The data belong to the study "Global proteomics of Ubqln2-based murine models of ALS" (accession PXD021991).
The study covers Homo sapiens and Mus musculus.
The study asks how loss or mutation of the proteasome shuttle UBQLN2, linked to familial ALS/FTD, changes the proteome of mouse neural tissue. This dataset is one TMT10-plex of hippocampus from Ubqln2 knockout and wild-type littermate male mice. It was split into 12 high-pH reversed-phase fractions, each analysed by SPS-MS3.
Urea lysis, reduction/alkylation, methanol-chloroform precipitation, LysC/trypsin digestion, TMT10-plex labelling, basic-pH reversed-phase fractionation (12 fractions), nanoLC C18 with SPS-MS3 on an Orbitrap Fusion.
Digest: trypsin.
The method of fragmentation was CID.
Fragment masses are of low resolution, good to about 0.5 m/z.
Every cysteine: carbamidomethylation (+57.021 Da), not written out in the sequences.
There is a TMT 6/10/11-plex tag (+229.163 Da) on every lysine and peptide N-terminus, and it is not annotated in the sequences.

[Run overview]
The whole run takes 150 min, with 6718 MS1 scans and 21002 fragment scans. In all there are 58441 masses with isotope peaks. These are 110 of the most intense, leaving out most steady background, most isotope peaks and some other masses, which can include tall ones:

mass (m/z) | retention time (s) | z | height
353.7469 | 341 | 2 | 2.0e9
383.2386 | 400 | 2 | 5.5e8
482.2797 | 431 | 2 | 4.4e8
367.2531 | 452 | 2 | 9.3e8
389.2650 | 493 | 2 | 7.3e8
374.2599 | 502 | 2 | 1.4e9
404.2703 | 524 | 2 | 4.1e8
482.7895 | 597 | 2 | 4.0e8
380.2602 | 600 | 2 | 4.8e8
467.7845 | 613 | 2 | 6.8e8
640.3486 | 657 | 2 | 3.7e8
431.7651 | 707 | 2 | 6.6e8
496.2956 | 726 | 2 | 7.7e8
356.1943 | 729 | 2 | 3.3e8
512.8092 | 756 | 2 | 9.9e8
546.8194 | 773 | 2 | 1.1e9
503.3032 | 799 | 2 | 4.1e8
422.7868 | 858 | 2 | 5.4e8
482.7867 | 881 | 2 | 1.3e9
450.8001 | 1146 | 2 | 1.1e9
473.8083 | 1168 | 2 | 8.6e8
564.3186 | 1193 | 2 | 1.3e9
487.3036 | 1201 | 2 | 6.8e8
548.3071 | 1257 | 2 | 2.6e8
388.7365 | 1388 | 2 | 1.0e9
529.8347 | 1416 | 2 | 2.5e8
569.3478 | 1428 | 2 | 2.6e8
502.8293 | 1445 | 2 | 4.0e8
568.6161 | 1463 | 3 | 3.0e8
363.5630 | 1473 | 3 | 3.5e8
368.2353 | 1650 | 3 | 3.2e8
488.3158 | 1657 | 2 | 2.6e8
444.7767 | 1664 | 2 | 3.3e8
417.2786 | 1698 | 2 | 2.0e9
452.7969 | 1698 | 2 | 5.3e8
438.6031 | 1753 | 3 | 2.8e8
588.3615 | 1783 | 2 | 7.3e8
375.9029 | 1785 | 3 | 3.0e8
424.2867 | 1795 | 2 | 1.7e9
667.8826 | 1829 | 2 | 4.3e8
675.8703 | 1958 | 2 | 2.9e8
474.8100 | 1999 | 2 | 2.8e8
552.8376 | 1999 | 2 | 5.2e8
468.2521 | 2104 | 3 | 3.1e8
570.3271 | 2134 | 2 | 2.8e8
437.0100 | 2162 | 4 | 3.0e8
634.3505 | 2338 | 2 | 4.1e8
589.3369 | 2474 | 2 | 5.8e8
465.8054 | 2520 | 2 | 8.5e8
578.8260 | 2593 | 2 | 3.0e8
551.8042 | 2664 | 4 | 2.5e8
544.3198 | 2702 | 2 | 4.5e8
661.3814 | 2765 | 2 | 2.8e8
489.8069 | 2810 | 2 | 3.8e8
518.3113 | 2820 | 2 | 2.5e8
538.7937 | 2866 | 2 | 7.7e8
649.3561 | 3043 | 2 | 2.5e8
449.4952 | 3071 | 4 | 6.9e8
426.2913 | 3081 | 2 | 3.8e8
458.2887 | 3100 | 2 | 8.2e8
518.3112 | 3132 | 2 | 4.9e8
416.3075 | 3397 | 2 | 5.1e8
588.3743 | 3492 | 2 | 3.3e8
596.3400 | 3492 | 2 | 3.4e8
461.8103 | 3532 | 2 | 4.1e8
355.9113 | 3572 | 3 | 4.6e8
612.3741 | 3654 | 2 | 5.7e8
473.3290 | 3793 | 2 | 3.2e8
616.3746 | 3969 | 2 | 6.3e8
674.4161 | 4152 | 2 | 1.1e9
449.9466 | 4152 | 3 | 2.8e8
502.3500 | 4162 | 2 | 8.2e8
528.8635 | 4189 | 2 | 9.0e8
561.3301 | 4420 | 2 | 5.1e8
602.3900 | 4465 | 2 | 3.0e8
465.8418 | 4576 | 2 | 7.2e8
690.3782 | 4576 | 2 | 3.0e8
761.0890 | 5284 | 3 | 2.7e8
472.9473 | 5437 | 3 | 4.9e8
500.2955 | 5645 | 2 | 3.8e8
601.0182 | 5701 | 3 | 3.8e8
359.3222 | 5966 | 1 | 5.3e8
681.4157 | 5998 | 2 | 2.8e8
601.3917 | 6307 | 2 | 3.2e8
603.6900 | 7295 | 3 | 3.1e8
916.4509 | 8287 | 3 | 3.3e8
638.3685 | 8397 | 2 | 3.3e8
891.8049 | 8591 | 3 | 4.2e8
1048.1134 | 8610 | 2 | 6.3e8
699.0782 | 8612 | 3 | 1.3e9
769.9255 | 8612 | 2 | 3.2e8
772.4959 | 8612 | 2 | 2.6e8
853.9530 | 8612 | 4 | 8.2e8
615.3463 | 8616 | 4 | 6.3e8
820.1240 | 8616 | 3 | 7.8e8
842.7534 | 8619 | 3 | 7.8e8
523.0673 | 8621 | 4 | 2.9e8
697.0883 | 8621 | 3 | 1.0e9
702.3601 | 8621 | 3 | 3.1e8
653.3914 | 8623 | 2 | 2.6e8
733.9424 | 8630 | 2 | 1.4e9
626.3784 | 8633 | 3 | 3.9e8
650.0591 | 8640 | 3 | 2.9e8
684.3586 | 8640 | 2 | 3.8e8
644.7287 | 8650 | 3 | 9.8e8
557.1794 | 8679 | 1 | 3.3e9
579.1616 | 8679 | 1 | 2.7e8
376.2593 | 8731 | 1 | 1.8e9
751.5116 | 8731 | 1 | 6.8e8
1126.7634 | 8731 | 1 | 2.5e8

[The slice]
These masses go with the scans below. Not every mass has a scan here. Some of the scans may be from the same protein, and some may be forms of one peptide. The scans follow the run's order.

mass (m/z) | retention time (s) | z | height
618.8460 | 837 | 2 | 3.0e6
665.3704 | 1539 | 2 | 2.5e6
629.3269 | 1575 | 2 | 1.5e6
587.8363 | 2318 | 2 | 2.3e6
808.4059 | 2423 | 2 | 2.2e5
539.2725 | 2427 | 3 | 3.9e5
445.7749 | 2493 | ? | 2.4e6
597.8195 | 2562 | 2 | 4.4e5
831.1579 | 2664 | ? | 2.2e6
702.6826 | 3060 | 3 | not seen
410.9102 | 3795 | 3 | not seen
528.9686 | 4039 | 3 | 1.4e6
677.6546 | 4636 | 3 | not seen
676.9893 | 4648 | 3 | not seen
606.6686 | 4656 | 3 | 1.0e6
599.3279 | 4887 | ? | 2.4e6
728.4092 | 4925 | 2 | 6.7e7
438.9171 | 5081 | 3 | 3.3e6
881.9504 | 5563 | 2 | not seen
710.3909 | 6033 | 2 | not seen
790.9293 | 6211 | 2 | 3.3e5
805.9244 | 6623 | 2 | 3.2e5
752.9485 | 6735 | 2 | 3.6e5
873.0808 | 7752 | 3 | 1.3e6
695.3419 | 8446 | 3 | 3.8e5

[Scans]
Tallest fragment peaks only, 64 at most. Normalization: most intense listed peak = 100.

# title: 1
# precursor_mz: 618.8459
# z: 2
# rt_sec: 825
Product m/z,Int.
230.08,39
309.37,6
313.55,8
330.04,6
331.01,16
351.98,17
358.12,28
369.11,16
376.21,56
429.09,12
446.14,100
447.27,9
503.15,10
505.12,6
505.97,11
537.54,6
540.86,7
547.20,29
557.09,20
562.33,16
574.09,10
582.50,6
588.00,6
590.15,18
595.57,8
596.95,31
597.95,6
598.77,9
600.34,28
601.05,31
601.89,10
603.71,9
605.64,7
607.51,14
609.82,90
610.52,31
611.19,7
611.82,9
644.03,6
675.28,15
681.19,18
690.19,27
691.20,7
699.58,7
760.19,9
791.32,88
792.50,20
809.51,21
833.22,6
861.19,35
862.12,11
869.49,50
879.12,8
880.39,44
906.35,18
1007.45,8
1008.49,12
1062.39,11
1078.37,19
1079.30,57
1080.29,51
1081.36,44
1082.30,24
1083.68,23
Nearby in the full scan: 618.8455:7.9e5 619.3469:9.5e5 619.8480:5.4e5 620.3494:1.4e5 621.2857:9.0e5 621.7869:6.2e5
Annotation: 376.21 is y1 | 505.12 is y2 | 562.33 is y3 | 690.19 is y5 | 791.32 is y6 | 906.35 is y7 | 331.01 is b1 | 446.14 is b2 | 547.20 is b3 | 675.28 is b5 | 861.19 is b7 | 358.12 is y1-H2O | 609.82 is precursor-H2O++ | 447.27 is b2 isotope | 691.20 is y5 isotope | 792.50 is y6 isotope | 862.12 is b7 isotope
Proposed sequence: TDTAGGEK
Confidence: 0.70
Source protein: Transcriptional regulator ATRX (Atrx, Q61687), if the peptide is right

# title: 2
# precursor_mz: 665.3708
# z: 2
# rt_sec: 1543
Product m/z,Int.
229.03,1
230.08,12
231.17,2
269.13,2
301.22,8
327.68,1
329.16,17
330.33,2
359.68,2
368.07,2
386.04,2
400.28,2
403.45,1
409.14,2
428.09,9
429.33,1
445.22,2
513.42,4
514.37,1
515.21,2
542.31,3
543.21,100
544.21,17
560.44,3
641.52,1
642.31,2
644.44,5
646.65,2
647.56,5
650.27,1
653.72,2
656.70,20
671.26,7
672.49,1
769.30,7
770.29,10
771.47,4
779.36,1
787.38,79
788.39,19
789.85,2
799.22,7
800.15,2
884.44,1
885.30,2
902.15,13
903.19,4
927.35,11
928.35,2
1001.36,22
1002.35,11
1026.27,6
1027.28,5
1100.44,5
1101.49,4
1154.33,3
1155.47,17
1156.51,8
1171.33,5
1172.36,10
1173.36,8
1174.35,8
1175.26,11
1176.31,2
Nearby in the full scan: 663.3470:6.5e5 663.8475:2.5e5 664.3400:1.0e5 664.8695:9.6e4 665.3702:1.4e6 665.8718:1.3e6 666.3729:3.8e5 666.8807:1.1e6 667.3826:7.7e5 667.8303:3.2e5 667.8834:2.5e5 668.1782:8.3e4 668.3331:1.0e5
Annotation: 787.38 is y6 | 902.15 is y7 | 1001.36 is y8 | 329.16 is b1 | 428.09 is b2 | 543.21 is b3 | 671.26 is b4 | 799.22 is b5 | 927.35 is b6 | 1026.27 is b7 | 1155.47 is b8 | 642.31 is y5-NH3 | 769.30 is y6-H2O | 770.29 is y6-NH3 | 301.22 is a1 | 544.21 is b3 isotope | 771.47 is y6-NH3 isotope | 788.39 is y6 isotope | 800.15 is b5 isotope | 903.19 is y7 isotope | 928.35 is b6 isotope | 1002.35 is y8 isotope | 1027.28 is b7 isotope | 1156.51 is b8 isotope
Proposed sequence: VVDQQQVER
Confidence: 0.99
Source protein: Transcriptional regulator ATRX (Atrx, Q61687)

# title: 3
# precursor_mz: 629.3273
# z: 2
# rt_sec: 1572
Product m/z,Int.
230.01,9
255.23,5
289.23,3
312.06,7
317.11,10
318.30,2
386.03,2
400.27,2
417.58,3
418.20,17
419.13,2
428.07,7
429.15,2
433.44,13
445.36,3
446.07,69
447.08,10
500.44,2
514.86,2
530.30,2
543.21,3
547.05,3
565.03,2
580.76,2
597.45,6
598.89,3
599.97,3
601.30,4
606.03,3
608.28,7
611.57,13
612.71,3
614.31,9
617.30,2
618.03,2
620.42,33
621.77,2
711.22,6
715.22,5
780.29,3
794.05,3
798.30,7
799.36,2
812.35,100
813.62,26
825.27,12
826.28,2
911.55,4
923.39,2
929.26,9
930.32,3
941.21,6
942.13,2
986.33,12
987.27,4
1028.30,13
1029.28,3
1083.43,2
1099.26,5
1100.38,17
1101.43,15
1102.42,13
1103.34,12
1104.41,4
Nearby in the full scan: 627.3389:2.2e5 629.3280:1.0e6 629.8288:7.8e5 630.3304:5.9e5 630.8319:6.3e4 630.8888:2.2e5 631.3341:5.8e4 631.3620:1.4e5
Annotation: 547.05 is y5 | 715.22 is y7 | 812.35 is y8 | 317.11 is b1 | 446.07 is b2 | 543.21 is b3 | 711.22 is b5 | 798.30 is b6 | 929.26 is b7 | 986.33 is b8 | 1083.43 is b9 | 312.06 is y3-NH3 | 428.07 is b2-H2O | 780.29 is b6-H2O | 418.20 is a2 | 620.42 is precursor-H2O++ | 429.15 is b2-H2O isotope | 447.08 is b2 isotope | 799.36 is b6 isotope | 930.32 is b7 isotope | 987.27 is b8 isotope
Proposed sequence: SEPPASMGPR
Confidence: 0.99
Source protein: Rho GTPase-activating protein 32 (Arhgap32, Q811P8)

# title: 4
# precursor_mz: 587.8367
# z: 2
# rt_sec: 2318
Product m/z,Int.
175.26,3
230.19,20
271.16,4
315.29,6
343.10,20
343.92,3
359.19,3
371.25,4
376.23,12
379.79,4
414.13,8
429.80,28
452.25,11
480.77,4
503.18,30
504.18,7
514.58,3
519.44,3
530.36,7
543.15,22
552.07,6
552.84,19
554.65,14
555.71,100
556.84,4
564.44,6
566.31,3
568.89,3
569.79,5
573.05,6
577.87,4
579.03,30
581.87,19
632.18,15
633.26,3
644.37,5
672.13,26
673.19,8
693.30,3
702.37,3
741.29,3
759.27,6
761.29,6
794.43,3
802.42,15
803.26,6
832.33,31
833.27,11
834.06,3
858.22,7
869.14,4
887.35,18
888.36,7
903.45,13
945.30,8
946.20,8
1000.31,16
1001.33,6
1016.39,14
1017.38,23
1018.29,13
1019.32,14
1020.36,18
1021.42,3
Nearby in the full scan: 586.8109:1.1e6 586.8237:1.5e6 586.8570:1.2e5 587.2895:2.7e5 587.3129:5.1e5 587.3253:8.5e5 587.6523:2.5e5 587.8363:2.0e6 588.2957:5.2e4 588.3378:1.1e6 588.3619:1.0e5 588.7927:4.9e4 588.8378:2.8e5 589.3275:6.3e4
Annotation: 359.19 is y3 | 503.18 is y5 | 632.18 is y6 | 761.29 is y7 | 832.33 is y8 | 343.10 is b1 | 414.13 is b2 | 543.15 is b3 | 672.13 is b4 | 759.27 is b5 | 1000.31 is b8 | 741.29 is b5-H2O | 579.03 is precursor-H2O++ | 504.18 is y5 isotope | 633.26 is y6 isotope | 673.19 is b4 isotope | 833.27 is y8 isotope | 1001.33 is b8 isotope
Proposed sequence: LAEESGLAR
Confidence: 0.98
Source protein: Zinc fingers and homeoboxes protein 1 (Zhx1, P70121)

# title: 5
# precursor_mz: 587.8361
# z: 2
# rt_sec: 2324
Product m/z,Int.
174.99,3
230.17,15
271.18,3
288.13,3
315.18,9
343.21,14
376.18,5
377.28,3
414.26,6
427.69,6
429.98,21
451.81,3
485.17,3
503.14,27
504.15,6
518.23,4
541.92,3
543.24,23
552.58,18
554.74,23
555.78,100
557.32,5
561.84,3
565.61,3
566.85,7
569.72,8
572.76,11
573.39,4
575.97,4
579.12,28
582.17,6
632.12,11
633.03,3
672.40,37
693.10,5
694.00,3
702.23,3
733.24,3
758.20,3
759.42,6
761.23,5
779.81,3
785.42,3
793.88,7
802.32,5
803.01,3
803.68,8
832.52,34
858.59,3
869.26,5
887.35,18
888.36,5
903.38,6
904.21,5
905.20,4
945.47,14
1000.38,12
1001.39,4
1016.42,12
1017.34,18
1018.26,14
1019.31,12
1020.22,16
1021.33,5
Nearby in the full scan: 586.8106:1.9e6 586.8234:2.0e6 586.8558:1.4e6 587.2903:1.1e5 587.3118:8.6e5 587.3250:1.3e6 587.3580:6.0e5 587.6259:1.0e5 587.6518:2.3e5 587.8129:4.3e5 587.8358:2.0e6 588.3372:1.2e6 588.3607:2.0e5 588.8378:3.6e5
The same precursor as scan 4 and at about the same time. Recurring here: that scan's b3, b4, b5, b8, y5, y6, y7 and y8.
Annotation: 174.99 is y1 | 503.14 is y5 | 632.12 is y6 | 761.23 is y7 | 832.52 is y8 | 343.21 is b1 | 414.26 is b2 | 543.24 is b3 | 672.40 is b4 | 759.42 is b5 | 1000.38 is b8 | 485.17 is y5-H2O | 315.18 is a1 | 504.15 is y5 isotope | 633.03 is y6 isotope | 1001.39 is b8 isotope
Proposed sequence: LAEESGLAR
Confidence: 0.90
Runners-up: LAEESGALR, probability 0.05
The peaks leave doubt about the order of one residue pair.
Source protein: Zinc fingers and homeoboxes protein 1 (Zhx1, P70121)

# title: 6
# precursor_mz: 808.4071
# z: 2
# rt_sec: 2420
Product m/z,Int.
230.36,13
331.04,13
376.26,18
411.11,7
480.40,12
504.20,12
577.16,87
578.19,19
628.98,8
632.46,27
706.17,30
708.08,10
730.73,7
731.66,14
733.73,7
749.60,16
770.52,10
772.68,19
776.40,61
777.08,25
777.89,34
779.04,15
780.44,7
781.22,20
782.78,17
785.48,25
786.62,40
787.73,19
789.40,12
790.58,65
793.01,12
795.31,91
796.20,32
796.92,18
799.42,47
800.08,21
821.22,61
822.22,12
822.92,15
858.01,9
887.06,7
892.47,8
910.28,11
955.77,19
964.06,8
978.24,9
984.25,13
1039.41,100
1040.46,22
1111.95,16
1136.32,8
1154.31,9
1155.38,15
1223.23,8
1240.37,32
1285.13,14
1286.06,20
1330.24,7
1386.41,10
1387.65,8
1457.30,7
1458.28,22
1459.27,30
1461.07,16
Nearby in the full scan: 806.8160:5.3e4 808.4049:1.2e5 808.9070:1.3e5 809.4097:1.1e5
Annotation: 376.26 is y1 | 504.20 is y2 | 795.31 is y4 | 910.28 is y5 | 1039.41 is y6 | 1154.31 is y7 | 331.04 is b1 | 577.16 is b3 | 706.17 is b4 | 821.22 is b5 | 984.25 is b6 | 1240.37 is b8 | 892.47 is y5-H2O | 799.42 is precursor-H2O++ | 578.19 is b3 isotope | 796.20 is y4 isotope | 822.22 is b5 isotope | 1040.46 is y6 isotope
Proposed sequence: TMDEDYQQK
Confidence: 0.99
Source protein: Intermembrane lipid transfer protein VPS13A (Vps13a, Q5H8C4)

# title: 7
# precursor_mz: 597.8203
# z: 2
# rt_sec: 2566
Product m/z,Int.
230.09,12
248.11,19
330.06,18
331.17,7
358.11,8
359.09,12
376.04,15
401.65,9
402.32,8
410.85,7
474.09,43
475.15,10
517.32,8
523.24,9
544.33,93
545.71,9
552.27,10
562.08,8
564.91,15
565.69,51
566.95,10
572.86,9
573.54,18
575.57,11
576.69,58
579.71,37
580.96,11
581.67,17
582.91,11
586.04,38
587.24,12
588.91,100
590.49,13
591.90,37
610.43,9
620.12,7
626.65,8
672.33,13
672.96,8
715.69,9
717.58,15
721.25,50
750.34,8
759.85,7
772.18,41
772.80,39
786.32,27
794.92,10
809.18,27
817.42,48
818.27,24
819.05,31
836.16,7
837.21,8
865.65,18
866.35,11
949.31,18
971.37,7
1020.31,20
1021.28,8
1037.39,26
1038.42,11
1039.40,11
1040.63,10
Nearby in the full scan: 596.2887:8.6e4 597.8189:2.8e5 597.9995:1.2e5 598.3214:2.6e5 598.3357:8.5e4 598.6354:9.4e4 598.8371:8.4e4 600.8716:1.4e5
Annotation: 523.24 is y4 | 721.25 is y6 | 836.16 is y7 | 359.09 is b1 | 474.09 is b2 | 672.33 is b4 | 786.32 is b5 | 949.31 is b6 | 1020.31 is b7 | 588.91 is precursor-H2O++ | 475.15 is b2 isotope | 1021.28 is b7 isotope
Proposed sequence: EDVVNYAR
Confidence: 0.98
Source protein: Unconventional myosin-VIIa (Myo7a, P97479)

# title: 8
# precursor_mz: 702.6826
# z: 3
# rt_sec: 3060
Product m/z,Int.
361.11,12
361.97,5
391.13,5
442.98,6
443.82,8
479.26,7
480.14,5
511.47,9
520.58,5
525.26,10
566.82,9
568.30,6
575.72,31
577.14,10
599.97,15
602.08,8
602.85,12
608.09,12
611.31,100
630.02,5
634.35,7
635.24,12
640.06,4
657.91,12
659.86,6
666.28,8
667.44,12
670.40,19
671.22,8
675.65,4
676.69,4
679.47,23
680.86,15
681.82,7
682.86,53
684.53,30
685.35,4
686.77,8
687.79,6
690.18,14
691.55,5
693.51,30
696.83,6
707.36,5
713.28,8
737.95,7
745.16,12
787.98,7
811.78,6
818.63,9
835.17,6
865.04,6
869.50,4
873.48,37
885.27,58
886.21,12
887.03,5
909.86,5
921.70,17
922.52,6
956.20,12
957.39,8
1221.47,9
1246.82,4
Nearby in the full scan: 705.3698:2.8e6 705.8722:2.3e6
Annotation: 361.11 is y2 | 577.14 is y4 | 885.27 is y7 | 575.72 is b8++ | 1221.47 is b9 | 611.31 is b9++ | 659.86 is b10++ | 873.48 is b14++ | 566.82 is b8-H2O++ | 886.21 is y7 isotope
Proposed sequence: DNHALNQQAPPNTDWR
Confidence: 0.99
Source protein: Protocadherin gamma A12 (Pcdhga12, Q91XY7)

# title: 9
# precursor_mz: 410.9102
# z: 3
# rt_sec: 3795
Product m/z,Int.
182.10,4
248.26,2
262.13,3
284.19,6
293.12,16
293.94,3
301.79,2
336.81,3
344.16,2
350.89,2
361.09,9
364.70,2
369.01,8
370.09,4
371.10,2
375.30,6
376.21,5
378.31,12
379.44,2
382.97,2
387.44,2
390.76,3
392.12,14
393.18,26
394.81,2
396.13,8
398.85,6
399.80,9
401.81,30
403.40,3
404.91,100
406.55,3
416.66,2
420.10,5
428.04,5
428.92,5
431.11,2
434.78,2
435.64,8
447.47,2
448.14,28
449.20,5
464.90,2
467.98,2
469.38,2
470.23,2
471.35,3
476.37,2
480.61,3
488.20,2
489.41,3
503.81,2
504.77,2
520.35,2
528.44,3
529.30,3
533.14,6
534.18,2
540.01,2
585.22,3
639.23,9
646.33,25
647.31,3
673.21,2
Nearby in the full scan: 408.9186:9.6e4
Annotation: 262.13 is y2 | 361.09 is y3 | 448.14 is y4 | 585.22 is y5 | 293.12 is y5++ | 378.31 is y7++ | 533.14 is b3 | 646.33 is b4 | 392.12 is b5++ | 404.91 is precursor-H2O+++ | 449.20 is y4 isotope | 534.18 is b3 isotope | 647.31 is b4 isotope
Proposed sequence: VFGLHSVSR
Confidence: 0.98
Source protein: Dihydropyrimidinase-related protein 1 (Crmp1, P97427)

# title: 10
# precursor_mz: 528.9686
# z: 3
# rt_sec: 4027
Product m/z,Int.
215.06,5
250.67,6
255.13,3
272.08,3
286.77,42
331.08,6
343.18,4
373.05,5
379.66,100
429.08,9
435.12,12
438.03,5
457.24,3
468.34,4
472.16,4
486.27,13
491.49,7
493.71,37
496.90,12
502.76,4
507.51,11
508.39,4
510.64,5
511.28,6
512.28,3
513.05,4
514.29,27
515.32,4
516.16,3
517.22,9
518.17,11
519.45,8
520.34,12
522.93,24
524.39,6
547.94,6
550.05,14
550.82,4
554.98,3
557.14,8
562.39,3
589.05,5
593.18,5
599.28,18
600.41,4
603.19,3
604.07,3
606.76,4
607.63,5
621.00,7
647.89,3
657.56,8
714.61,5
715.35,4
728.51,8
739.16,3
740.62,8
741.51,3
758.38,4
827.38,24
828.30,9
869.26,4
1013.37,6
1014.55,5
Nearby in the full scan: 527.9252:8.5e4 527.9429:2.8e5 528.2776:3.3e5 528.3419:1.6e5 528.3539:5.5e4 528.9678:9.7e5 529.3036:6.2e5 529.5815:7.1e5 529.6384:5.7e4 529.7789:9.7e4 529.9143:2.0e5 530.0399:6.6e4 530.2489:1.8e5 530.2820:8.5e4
Annotation: 272.08 is y2 | 373.05 is y3 | 486.27 is y4 | 599.28 is y5 | 728.51 is y6 | 827.38 is y7 | 1013.37 is y9 | 507.51 is y9++ | 457.24 is b2 | 286.77 is b3++ | 758.38 is b5 | 379.66 is b5++ | 493.71 is b7++ | 550.05 is b8++ | 606.76 is b9++ | 657.56 is b10++ | 255.13 is y2-NH3 | 429.08 is b6++ or a2 | 522.93 is precursor-H2O+++ | 828.30 is y7 isotope
Proposed sequence: RAN[+0.9840]ADVEIITPR
Confidence: 0.98
Source protein: Phospholipid phosphatase-related protein type 4 (Plppr4, Q7TME0)

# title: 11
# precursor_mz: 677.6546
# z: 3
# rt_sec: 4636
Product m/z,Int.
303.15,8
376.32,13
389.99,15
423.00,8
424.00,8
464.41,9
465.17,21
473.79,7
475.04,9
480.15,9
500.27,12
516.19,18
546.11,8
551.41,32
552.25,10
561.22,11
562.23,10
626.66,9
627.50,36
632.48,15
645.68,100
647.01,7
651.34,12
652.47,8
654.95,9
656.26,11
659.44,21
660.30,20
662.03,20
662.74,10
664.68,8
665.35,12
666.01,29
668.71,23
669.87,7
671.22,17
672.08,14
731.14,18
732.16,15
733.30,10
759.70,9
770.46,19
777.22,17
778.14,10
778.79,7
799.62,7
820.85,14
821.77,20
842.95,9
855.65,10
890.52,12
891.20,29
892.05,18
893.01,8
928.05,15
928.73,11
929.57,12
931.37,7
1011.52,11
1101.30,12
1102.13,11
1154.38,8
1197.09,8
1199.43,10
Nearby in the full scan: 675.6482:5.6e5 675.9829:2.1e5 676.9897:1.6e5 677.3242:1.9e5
Annotation: 389.99 is y4 | 662.03 is y7 | 777.22 is y8 | 799.62 is y15++ | 731.14 is b5 | 891.20 is b6 | 626.66 is b9++ | 928.05 is b16++ | 303.15 is y3 or a1 | 778.14 is y8 isotope | 892.05 is b6 isotope
Proposed sequence: TTEAVCFDVDNGTSAGR with an M+2 precursor
Confidence: 0.85
Runners-up: TTEAVCFDVDN[+0.9840]GTSAGR with an M+1 precursor, probability 0.15
A deamidated peptide is hard to tell from a heavier isotope of the unmodified one.
Source protein: a variant or close relative of 3',5'-cyclic-AMP phosphodiesterase 4D (Pde4d, Q01063)

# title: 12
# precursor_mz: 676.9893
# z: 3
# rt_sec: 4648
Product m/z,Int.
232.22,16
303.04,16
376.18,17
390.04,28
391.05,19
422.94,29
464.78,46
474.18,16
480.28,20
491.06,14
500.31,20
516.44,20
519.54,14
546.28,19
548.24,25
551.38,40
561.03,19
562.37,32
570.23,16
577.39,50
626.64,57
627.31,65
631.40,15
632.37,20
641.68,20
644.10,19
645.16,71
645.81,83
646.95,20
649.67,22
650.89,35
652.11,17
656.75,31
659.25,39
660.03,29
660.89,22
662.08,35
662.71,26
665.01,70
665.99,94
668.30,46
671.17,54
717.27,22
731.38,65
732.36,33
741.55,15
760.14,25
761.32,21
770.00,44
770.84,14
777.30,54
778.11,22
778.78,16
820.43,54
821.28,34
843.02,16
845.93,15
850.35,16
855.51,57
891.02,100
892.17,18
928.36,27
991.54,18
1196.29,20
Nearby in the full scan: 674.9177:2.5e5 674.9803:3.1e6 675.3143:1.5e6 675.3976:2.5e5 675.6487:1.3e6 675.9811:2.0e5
Annotation: 232.22 is y2 | 303.04 is y3 | 390.04 is y4 | 491.06 is y5 | 548.24 is y6 | 662.08 is y7 | 777.30 is y8 | 570.23 is y11++ | 649.67 is y12++ | 850.35 is y16++ | 632.37 is b4 | 731.38 is b5 | 577.39 is b8++ | 626.64 is b9++ | 741.55 is b11++ | 770.00 is b12++ | 820.43 is b13++ | 928.36 is b16++ | 474.18 is y5-NH3 | 644.10 is y7-H2O | 671.17 is precursor-H2O+++ | 732.36 is b5 isotope | 778.11 is y8 isotope
Proposed sequence: TTEAVCFDVDNGTSAGR
Confidence: 0.99
Source protein: a variant or close relative of 3',5'-cyclic-AMP phosphodiesterase 4D (Pde4d, Q01063)

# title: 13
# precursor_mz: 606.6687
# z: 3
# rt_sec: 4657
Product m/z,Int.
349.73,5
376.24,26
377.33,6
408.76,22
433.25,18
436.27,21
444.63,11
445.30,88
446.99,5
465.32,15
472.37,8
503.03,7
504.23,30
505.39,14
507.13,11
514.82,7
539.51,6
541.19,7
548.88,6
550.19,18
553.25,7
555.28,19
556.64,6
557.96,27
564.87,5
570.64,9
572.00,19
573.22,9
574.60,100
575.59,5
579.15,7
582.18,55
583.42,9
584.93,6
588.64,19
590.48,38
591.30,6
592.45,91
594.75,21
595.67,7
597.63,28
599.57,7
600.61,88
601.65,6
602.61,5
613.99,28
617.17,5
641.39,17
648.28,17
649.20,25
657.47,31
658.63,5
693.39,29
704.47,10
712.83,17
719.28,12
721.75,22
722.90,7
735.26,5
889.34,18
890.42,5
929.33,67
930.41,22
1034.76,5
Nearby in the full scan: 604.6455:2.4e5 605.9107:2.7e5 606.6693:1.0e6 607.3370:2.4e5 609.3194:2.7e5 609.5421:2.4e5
Annotation: 376.24 is y1 | 592.45 is y3 | 889.34 is y6 | 445.30 is y6++ | 550.19 is y8++ | 590.48 is b4 | 719.28 is b5 | 408.76 is b6++ | 929.33 is b7 | 465.32 is b7++ | 613.99 is b10++ | 657.47 is b11++ | 721.75 is b12++ | 555.28 is b9-H2O++ | 648.28 is b11-H2O++ | 712.83 is b12-H2O++ | 600.61 is precursor-H2O+++ | 377.33 is y1 isotope | 591.30 is b4 isotope | 890.42 is y6 isotope | 930.41 is b7 isotope
Proposed sequence: GSESEPLPTVSEK
Confidence: 0.99
Source protein: Rab11 family-interacting protein 1 (Rab11fip1, Q9D620)

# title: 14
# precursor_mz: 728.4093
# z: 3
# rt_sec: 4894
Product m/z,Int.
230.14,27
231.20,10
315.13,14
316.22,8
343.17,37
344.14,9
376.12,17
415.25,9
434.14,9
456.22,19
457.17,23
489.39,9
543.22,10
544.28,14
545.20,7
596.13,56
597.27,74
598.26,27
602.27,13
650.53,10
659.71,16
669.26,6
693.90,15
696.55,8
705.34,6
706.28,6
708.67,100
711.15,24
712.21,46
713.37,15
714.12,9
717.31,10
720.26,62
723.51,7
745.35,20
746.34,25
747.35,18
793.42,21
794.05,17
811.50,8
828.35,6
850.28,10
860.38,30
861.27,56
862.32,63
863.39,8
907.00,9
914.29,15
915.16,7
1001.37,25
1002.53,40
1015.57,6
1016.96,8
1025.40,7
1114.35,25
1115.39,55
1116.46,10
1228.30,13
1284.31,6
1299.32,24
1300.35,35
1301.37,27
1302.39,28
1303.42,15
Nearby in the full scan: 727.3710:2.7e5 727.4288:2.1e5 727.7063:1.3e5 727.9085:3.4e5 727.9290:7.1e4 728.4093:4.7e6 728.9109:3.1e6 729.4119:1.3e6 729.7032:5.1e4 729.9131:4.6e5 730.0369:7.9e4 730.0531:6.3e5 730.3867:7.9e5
Annotation: no ion series assigned
Proposed sequence: unknown

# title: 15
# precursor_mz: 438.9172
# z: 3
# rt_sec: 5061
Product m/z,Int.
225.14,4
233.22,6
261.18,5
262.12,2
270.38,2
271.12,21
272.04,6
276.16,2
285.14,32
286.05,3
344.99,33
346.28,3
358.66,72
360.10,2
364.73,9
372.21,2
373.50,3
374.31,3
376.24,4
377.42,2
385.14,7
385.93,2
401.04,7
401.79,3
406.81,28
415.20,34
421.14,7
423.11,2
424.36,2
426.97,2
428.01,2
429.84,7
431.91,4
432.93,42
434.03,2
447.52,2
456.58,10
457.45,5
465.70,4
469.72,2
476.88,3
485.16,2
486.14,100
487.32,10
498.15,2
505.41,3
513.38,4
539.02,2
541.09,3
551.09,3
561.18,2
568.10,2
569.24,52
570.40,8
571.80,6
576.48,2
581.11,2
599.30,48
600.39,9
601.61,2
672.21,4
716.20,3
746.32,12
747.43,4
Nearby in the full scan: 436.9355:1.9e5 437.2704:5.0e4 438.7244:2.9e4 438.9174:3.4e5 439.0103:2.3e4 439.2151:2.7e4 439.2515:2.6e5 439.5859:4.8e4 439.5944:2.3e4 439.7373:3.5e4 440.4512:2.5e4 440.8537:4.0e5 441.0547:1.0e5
Annotation: 385.14 is y3 | 486.14 is y4 | 599.30 is y5 | 746.32 is y6 | 344.99 is b1 | 569.24 is b3 | 285.14 is b3++ | 716.20 is b4 | 358.66 is b4++ | 415.20 is b5++ | 465.70 is b6++ | 364.73 is y6-H2O++ | 456.58 is b6-H2O++ | 432.93 is precursor-H2O+++ | 487.32 is y4 isotope | 570.40 is b3 isotope | 600.39 is y5 isotope | 747.43 is y6 isotope
Proposed sequence: DSHFLTLPR
Confidence: 0.99
Source protein: Regulating synaptic membrane exocytosis 2 (Rims2, D9HP81)

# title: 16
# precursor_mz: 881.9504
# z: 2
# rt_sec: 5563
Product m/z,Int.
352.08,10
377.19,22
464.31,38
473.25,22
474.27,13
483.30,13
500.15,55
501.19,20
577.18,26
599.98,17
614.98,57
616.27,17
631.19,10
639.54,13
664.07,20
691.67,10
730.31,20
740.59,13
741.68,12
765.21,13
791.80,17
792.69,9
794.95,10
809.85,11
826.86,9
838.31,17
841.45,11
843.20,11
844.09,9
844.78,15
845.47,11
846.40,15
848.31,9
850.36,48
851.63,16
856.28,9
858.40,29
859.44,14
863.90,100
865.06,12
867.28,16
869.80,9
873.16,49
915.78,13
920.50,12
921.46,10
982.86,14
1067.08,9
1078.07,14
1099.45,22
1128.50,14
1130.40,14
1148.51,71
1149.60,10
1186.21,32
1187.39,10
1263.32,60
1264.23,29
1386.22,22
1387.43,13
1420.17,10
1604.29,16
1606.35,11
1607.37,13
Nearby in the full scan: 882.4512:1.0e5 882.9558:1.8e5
Annotation: 500.15 is y4 | 614.98 is y5 | 730.31 is y6 | 843.20 is y7 | 1099.45 is y10 | 1186.21 is y11 | 377.19 is b1 | 464.31 is b2 | 577.18 is b3 | 664.07 is b4 | 920.50 is b7 | 1148.51 is b9 | 1263.32 is b10 | 1130.40 is b9-H2O | 873.16 is precursor-H2O++ | 501.19 is y4 isotope | 1149.60 is b9 isotope | 1187.39 is y11 isotope | 1264.23 is b10 isotope
Proposed sequence: FSLSGAQIDDNNPR
Confidence: 0.99
Source protein: Dihydropyrimidinase-related protein 1 (Crmp1, P97427)

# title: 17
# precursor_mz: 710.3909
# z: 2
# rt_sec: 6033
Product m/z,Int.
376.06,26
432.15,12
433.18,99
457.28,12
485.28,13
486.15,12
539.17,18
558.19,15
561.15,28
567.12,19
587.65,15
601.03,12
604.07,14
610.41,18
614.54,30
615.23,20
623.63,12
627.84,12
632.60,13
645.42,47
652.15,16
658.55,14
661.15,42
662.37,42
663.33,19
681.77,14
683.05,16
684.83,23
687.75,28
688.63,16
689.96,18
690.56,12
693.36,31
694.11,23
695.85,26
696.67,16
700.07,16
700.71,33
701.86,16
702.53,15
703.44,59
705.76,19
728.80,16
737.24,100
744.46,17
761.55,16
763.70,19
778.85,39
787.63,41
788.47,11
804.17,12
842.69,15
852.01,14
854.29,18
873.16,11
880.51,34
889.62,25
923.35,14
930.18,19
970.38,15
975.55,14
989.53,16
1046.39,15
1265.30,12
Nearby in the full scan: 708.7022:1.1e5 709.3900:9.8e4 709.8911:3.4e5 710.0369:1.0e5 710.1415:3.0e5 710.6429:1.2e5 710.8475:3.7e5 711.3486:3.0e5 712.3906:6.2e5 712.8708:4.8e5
Annotation: no ion series assigned
Proposed sequence: none found

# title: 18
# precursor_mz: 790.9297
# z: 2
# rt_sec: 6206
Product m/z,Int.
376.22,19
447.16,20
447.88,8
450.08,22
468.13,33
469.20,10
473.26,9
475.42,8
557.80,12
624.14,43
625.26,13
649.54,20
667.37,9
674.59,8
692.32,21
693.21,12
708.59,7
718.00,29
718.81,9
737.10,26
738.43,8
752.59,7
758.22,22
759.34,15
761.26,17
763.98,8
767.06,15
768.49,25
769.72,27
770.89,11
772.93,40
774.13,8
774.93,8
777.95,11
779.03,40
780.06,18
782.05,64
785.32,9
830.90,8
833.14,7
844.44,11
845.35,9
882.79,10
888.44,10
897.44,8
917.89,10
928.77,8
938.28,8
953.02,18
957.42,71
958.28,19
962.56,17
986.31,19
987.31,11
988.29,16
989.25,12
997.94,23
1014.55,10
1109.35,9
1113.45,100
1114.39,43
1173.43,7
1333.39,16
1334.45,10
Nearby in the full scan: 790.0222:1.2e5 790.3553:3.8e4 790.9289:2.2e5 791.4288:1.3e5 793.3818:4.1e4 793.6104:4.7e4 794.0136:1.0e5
Annotation: 468.13 is y4 | 624.14 is y6 | 737.10 is y7 | 844.44 is b6 | 957.42 is b7 | 1014.55 is b8 | 1113.45 is b9 | 450.08 is y4-H2O | 833.14 is y8-NH3 | 782.05 is precursor-H2O++ | 469.20 is y4 isotope | 625.26 is y6 isotope | 958.28 is b7 isotope | 1114.39 is b9 isotope
Proposed sequence: VNNSSLIGVGYTQ
Confidence: 0.98
Source protein: Non-selective voltage-gated ion channel VDAC2 (Vdac2, Q60930)

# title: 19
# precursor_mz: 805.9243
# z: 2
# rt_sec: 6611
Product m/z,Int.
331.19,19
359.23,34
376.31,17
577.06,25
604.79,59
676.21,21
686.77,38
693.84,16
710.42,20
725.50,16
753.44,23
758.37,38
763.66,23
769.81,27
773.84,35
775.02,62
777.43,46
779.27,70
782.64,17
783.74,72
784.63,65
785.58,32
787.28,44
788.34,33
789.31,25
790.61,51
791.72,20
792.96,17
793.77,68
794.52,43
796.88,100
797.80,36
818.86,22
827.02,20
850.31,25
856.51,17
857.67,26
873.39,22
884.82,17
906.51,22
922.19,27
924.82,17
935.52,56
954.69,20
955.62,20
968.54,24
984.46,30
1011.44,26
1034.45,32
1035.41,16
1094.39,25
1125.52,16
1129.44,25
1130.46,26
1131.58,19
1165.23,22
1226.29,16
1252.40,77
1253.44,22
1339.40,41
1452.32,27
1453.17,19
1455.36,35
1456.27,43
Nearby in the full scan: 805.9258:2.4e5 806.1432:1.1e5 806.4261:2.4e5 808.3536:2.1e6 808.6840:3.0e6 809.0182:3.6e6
Annotation: 935.52 is y8 | 1034.45 is y9 | 1252.40 is y11 | 359.23 is b1 | 577.06 is b3 | 676.21 is b4 | 777.43 is b5 | 1011.44 is b7 | 1125.52 is b8 | 1339.40 is b10 | 906.51 is b6-H2O | 331.19 is a1 | 796.88 is precursor-H2O++ | 1035.41 is y9 isotope | 1253.44 is y11 isotope
Proposed sequence: ESMVTFSNTLPR
Confidence: 0.99
Source protein: Phospholipid phosphatase-related protein type 4 (Plppr4, Q7TME0)

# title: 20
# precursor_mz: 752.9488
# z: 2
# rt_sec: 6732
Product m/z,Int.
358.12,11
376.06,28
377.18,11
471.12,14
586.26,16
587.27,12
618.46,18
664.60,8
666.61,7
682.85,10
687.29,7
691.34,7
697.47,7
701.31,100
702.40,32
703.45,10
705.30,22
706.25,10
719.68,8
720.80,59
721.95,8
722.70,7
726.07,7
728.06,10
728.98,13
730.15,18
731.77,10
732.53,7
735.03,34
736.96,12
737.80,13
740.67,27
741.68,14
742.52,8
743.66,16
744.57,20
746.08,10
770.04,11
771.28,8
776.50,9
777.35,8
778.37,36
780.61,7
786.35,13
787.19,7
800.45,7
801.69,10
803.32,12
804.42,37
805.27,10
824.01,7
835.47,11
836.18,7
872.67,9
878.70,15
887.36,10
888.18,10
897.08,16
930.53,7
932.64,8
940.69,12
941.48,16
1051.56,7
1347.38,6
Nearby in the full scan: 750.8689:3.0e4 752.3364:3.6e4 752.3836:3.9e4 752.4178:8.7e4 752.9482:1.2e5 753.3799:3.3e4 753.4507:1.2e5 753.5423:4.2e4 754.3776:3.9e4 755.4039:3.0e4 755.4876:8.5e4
Annotation: 376.06 is y1 | 701.31 is y6 | 800.45 is y7 | 887.36 is y8 | 358.12 is b2 | 471.12 is b3 | 618.46 is b4 | 705.30 is b5 | 804.42 is b6 | 586.26 is y5-H2O | 687.29 is b5-H2O | 786.35 is b6-H2O | 930.53 is a8 | 743.66 is precursor-H2O++ | 702.40 is y6 isotope | 706.25 is b5 isotope | 787.19 is b6-H2O isotope | 805.27 is b6 isotope
Proposed sequence: GALFSVPGGGGK
Confidence: 0.99
Source protein: Ubiquitin carboxyl-terminal hydrolase 13 (Usp13, Q5BKP2)

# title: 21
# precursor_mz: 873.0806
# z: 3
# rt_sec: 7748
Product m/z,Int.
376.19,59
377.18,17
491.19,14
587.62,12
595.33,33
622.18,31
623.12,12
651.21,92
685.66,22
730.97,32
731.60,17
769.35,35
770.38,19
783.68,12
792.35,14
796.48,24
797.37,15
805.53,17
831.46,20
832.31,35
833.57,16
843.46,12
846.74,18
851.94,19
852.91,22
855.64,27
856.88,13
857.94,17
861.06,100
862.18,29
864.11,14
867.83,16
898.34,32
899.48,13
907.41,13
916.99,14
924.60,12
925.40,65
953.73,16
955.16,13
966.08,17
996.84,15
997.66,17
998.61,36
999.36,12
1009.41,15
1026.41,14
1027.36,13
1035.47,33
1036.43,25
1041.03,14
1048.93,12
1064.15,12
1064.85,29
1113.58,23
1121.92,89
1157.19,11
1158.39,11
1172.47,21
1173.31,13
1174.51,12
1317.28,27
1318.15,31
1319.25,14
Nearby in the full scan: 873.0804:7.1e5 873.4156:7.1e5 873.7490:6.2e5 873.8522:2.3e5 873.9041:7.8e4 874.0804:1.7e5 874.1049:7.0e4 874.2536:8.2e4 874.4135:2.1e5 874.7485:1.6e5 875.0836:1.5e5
Annotation: 376.19 is y1 | 491.19 is y2 | 622.18 is y3 | 769.35 is y4 | 898.34 is y5 | 1026.41 is y6 | 1064.85 is y15++ | 1035.47 is b7 | 1172.47 is b8 | 651.21 is b9++ | 730.97 is b10++ | 796.48 is b11++ | 925.40 is b13++ | 998.61 is b14++ | 1121.92 is b16++ | 1009.41 is y6-NH3 | 623.12 is y3 isotope | 770.38 is y4 isotope | 899.48 is y5 isotope | 1036.43 is b7 isotope | 1173.31 is b8 isotope
Proposed sequence: FLNNSTEHQCMQEFMDK
Confidence: 0.99
Source protein: Histamine N-methyltransferase (Hnmt, Q91VF2)

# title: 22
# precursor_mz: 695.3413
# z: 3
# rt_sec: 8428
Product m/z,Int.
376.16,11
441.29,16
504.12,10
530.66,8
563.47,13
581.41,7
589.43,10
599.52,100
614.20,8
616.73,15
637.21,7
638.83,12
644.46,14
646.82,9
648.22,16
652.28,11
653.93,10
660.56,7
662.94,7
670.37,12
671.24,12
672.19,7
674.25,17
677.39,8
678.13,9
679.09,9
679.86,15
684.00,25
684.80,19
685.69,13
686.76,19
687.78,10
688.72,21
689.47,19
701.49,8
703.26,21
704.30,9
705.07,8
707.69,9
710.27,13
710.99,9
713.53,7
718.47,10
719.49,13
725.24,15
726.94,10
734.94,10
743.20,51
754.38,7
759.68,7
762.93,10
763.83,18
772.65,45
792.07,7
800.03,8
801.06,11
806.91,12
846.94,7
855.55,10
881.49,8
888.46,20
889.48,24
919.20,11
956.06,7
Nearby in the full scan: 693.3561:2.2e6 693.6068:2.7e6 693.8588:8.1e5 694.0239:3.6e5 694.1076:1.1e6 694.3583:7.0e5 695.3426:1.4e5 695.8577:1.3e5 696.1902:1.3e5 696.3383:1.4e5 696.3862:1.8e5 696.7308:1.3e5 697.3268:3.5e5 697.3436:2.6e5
Annotation: no ion series assigned
Proposed sequence: not identified

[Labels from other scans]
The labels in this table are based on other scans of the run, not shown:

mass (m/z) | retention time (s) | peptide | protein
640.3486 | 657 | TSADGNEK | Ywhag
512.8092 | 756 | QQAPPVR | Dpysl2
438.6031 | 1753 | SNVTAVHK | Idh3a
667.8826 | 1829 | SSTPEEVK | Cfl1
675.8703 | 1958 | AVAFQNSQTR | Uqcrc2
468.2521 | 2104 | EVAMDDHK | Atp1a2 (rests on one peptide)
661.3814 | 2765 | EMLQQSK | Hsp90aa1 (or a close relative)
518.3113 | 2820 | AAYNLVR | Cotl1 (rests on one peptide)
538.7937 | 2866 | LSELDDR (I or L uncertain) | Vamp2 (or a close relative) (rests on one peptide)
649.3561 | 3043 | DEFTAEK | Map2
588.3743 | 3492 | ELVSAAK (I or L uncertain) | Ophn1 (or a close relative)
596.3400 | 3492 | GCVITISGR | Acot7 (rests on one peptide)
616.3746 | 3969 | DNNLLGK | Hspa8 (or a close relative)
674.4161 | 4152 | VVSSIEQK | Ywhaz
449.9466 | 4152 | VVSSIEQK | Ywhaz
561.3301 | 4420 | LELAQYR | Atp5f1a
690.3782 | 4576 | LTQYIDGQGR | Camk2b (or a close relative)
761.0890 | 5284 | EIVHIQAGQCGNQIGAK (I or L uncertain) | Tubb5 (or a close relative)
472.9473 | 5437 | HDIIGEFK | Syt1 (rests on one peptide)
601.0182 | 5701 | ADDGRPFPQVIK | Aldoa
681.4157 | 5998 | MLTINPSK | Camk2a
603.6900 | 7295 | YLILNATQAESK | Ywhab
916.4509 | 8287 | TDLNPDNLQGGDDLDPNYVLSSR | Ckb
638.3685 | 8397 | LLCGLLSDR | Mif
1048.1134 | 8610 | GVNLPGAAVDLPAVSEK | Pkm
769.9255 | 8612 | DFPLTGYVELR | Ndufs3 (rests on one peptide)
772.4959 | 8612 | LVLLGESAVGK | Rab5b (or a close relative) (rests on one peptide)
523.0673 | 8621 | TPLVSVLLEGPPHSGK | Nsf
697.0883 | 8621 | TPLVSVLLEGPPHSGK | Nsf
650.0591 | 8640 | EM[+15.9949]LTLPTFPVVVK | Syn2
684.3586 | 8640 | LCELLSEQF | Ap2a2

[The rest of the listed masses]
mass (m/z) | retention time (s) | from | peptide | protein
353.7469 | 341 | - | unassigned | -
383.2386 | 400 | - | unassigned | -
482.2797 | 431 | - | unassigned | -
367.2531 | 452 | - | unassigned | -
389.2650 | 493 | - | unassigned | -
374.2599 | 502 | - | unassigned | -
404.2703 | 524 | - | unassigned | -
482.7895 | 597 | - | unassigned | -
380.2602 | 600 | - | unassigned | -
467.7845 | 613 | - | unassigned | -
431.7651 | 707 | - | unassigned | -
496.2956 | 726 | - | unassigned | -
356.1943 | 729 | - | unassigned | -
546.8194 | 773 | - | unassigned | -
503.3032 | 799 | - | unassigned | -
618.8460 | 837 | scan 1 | TDTAGGEK (uncertain) | Atrx, if the peptide is right
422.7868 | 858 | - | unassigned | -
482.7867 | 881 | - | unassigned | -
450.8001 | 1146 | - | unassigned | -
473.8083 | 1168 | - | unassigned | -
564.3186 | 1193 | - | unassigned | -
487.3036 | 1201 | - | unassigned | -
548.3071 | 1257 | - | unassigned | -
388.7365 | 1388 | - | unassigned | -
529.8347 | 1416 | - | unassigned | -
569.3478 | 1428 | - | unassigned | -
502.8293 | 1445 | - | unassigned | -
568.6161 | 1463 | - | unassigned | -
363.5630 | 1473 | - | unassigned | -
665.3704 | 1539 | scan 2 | VVDQQQVER | Atrx
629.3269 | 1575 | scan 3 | SEPPASMGPR | Arhgap32
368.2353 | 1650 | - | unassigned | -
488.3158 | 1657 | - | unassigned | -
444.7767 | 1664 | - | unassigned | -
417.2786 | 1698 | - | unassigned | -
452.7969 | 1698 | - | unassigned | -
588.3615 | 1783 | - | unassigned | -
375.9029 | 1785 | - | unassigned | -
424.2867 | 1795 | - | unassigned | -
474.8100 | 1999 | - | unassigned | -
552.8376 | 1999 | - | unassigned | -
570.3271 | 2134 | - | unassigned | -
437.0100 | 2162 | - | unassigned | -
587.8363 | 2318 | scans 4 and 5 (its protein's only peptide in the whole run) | LAEESGLAR | Zhx1 (rests on one peptide)
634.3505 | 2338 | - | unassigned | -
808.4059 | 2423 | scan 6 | TMDEDYQQK | Vps13a
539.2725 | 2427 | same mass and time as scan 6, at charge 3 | TMDEDYQQK | Vps13a
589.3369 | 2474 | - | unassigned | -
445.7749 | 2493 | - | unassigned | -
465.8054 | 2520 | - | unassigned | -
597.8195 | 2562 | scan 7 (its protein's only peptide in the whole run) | EDVVNYAR | Myo7a (rests on one peptide)
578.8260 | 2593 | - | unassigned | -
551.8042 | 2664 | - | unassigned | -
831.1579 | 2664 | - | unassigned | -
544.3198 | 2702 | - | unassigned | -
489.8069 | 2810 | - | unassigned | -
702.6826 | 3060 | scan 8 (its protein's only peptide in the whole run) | DNHALNQQAPPNTDWR | Pcdhga12 (rests on one peptide)
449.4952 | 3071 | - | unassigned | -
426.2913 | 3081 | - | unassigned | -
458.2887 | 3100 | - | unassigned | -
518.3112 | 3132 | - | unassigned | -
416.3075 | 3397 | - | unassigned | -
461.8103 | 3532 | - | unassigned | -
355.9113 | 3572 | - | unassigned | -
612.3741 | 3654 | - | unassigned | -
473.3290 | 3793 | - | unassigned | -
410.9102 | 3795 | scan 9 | VFGLHSVSR | Crmp1
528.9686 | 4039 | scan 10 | RAN[+0.9840]ADVEIITPR | Plppr4
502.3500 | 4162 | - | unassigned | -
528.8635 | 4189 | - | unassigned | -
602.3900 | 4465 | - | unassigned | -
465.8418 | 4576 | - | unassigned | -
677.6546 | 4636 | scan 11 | TTEAVCFDVDNGTSAGR with an M+2 precursor | a variant or close relative of Pde4d
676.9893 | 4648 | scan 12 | TTEAVCFDVDNGTSAGR | a variant or close relative of Pde4d
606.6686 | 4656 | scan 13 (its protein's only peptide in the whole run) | GSESEPLPTVSEK | Rab11fip1 (rests on one peptide)
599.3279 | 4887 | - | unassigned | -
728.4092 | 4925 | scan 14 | unassigned | -
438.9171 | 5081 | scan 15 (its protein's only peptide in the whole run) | DSHFLTLPR | Rims2 (rests on one peptide)
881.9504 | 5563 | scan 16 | FSLSGAQIDDNNPR | Crmp1
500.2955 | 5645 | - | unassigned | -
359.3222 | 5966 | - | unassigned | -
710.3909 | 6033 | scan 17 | unassigned | -
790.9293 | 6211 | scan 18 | VNNSSLIGVGYTQ | Vdac2
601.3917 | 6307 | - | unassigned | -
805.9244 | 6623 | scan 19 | ESMVTFSNTLPR | Plppr4
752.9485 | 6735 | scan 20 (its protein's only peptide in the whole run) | GALFSVPGGGGK | Usp13 (rests on one peptide)
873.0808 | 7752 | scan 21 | FLNNSTEHQCMQEFMDK | Hnmt
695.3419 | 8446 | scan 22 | unassigned | -
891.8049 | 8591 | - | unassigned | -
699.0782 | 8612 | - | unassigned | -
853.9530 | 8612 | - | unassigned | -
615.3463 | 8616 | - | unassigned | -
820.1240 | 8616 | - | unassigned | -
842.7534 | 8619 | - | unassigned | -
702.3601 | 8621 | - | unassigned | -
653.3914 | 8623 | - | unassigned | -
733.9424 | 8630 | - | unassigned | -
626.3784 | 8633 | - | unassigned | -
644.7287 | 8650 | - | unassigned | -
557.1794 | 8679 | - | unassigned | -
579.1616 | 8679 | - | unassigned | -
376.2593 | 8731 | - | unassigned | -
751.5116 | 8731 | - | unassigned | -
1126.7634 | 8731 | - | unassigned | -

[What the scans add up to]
- Scans 9 and 16: 2 peptides of Dihydropyrimidinase-related protein 1 (Crmp1, P97427). These scans cover residues 488-496 and 539-552 of its 572 residues.
- Scans 10 and 19: 2 peptides of Phospholipid phosphatase-related protein type 4 (Plppr4, Q7TME0). These scans cover residues 392-403 and 409-420 of its 766 residues.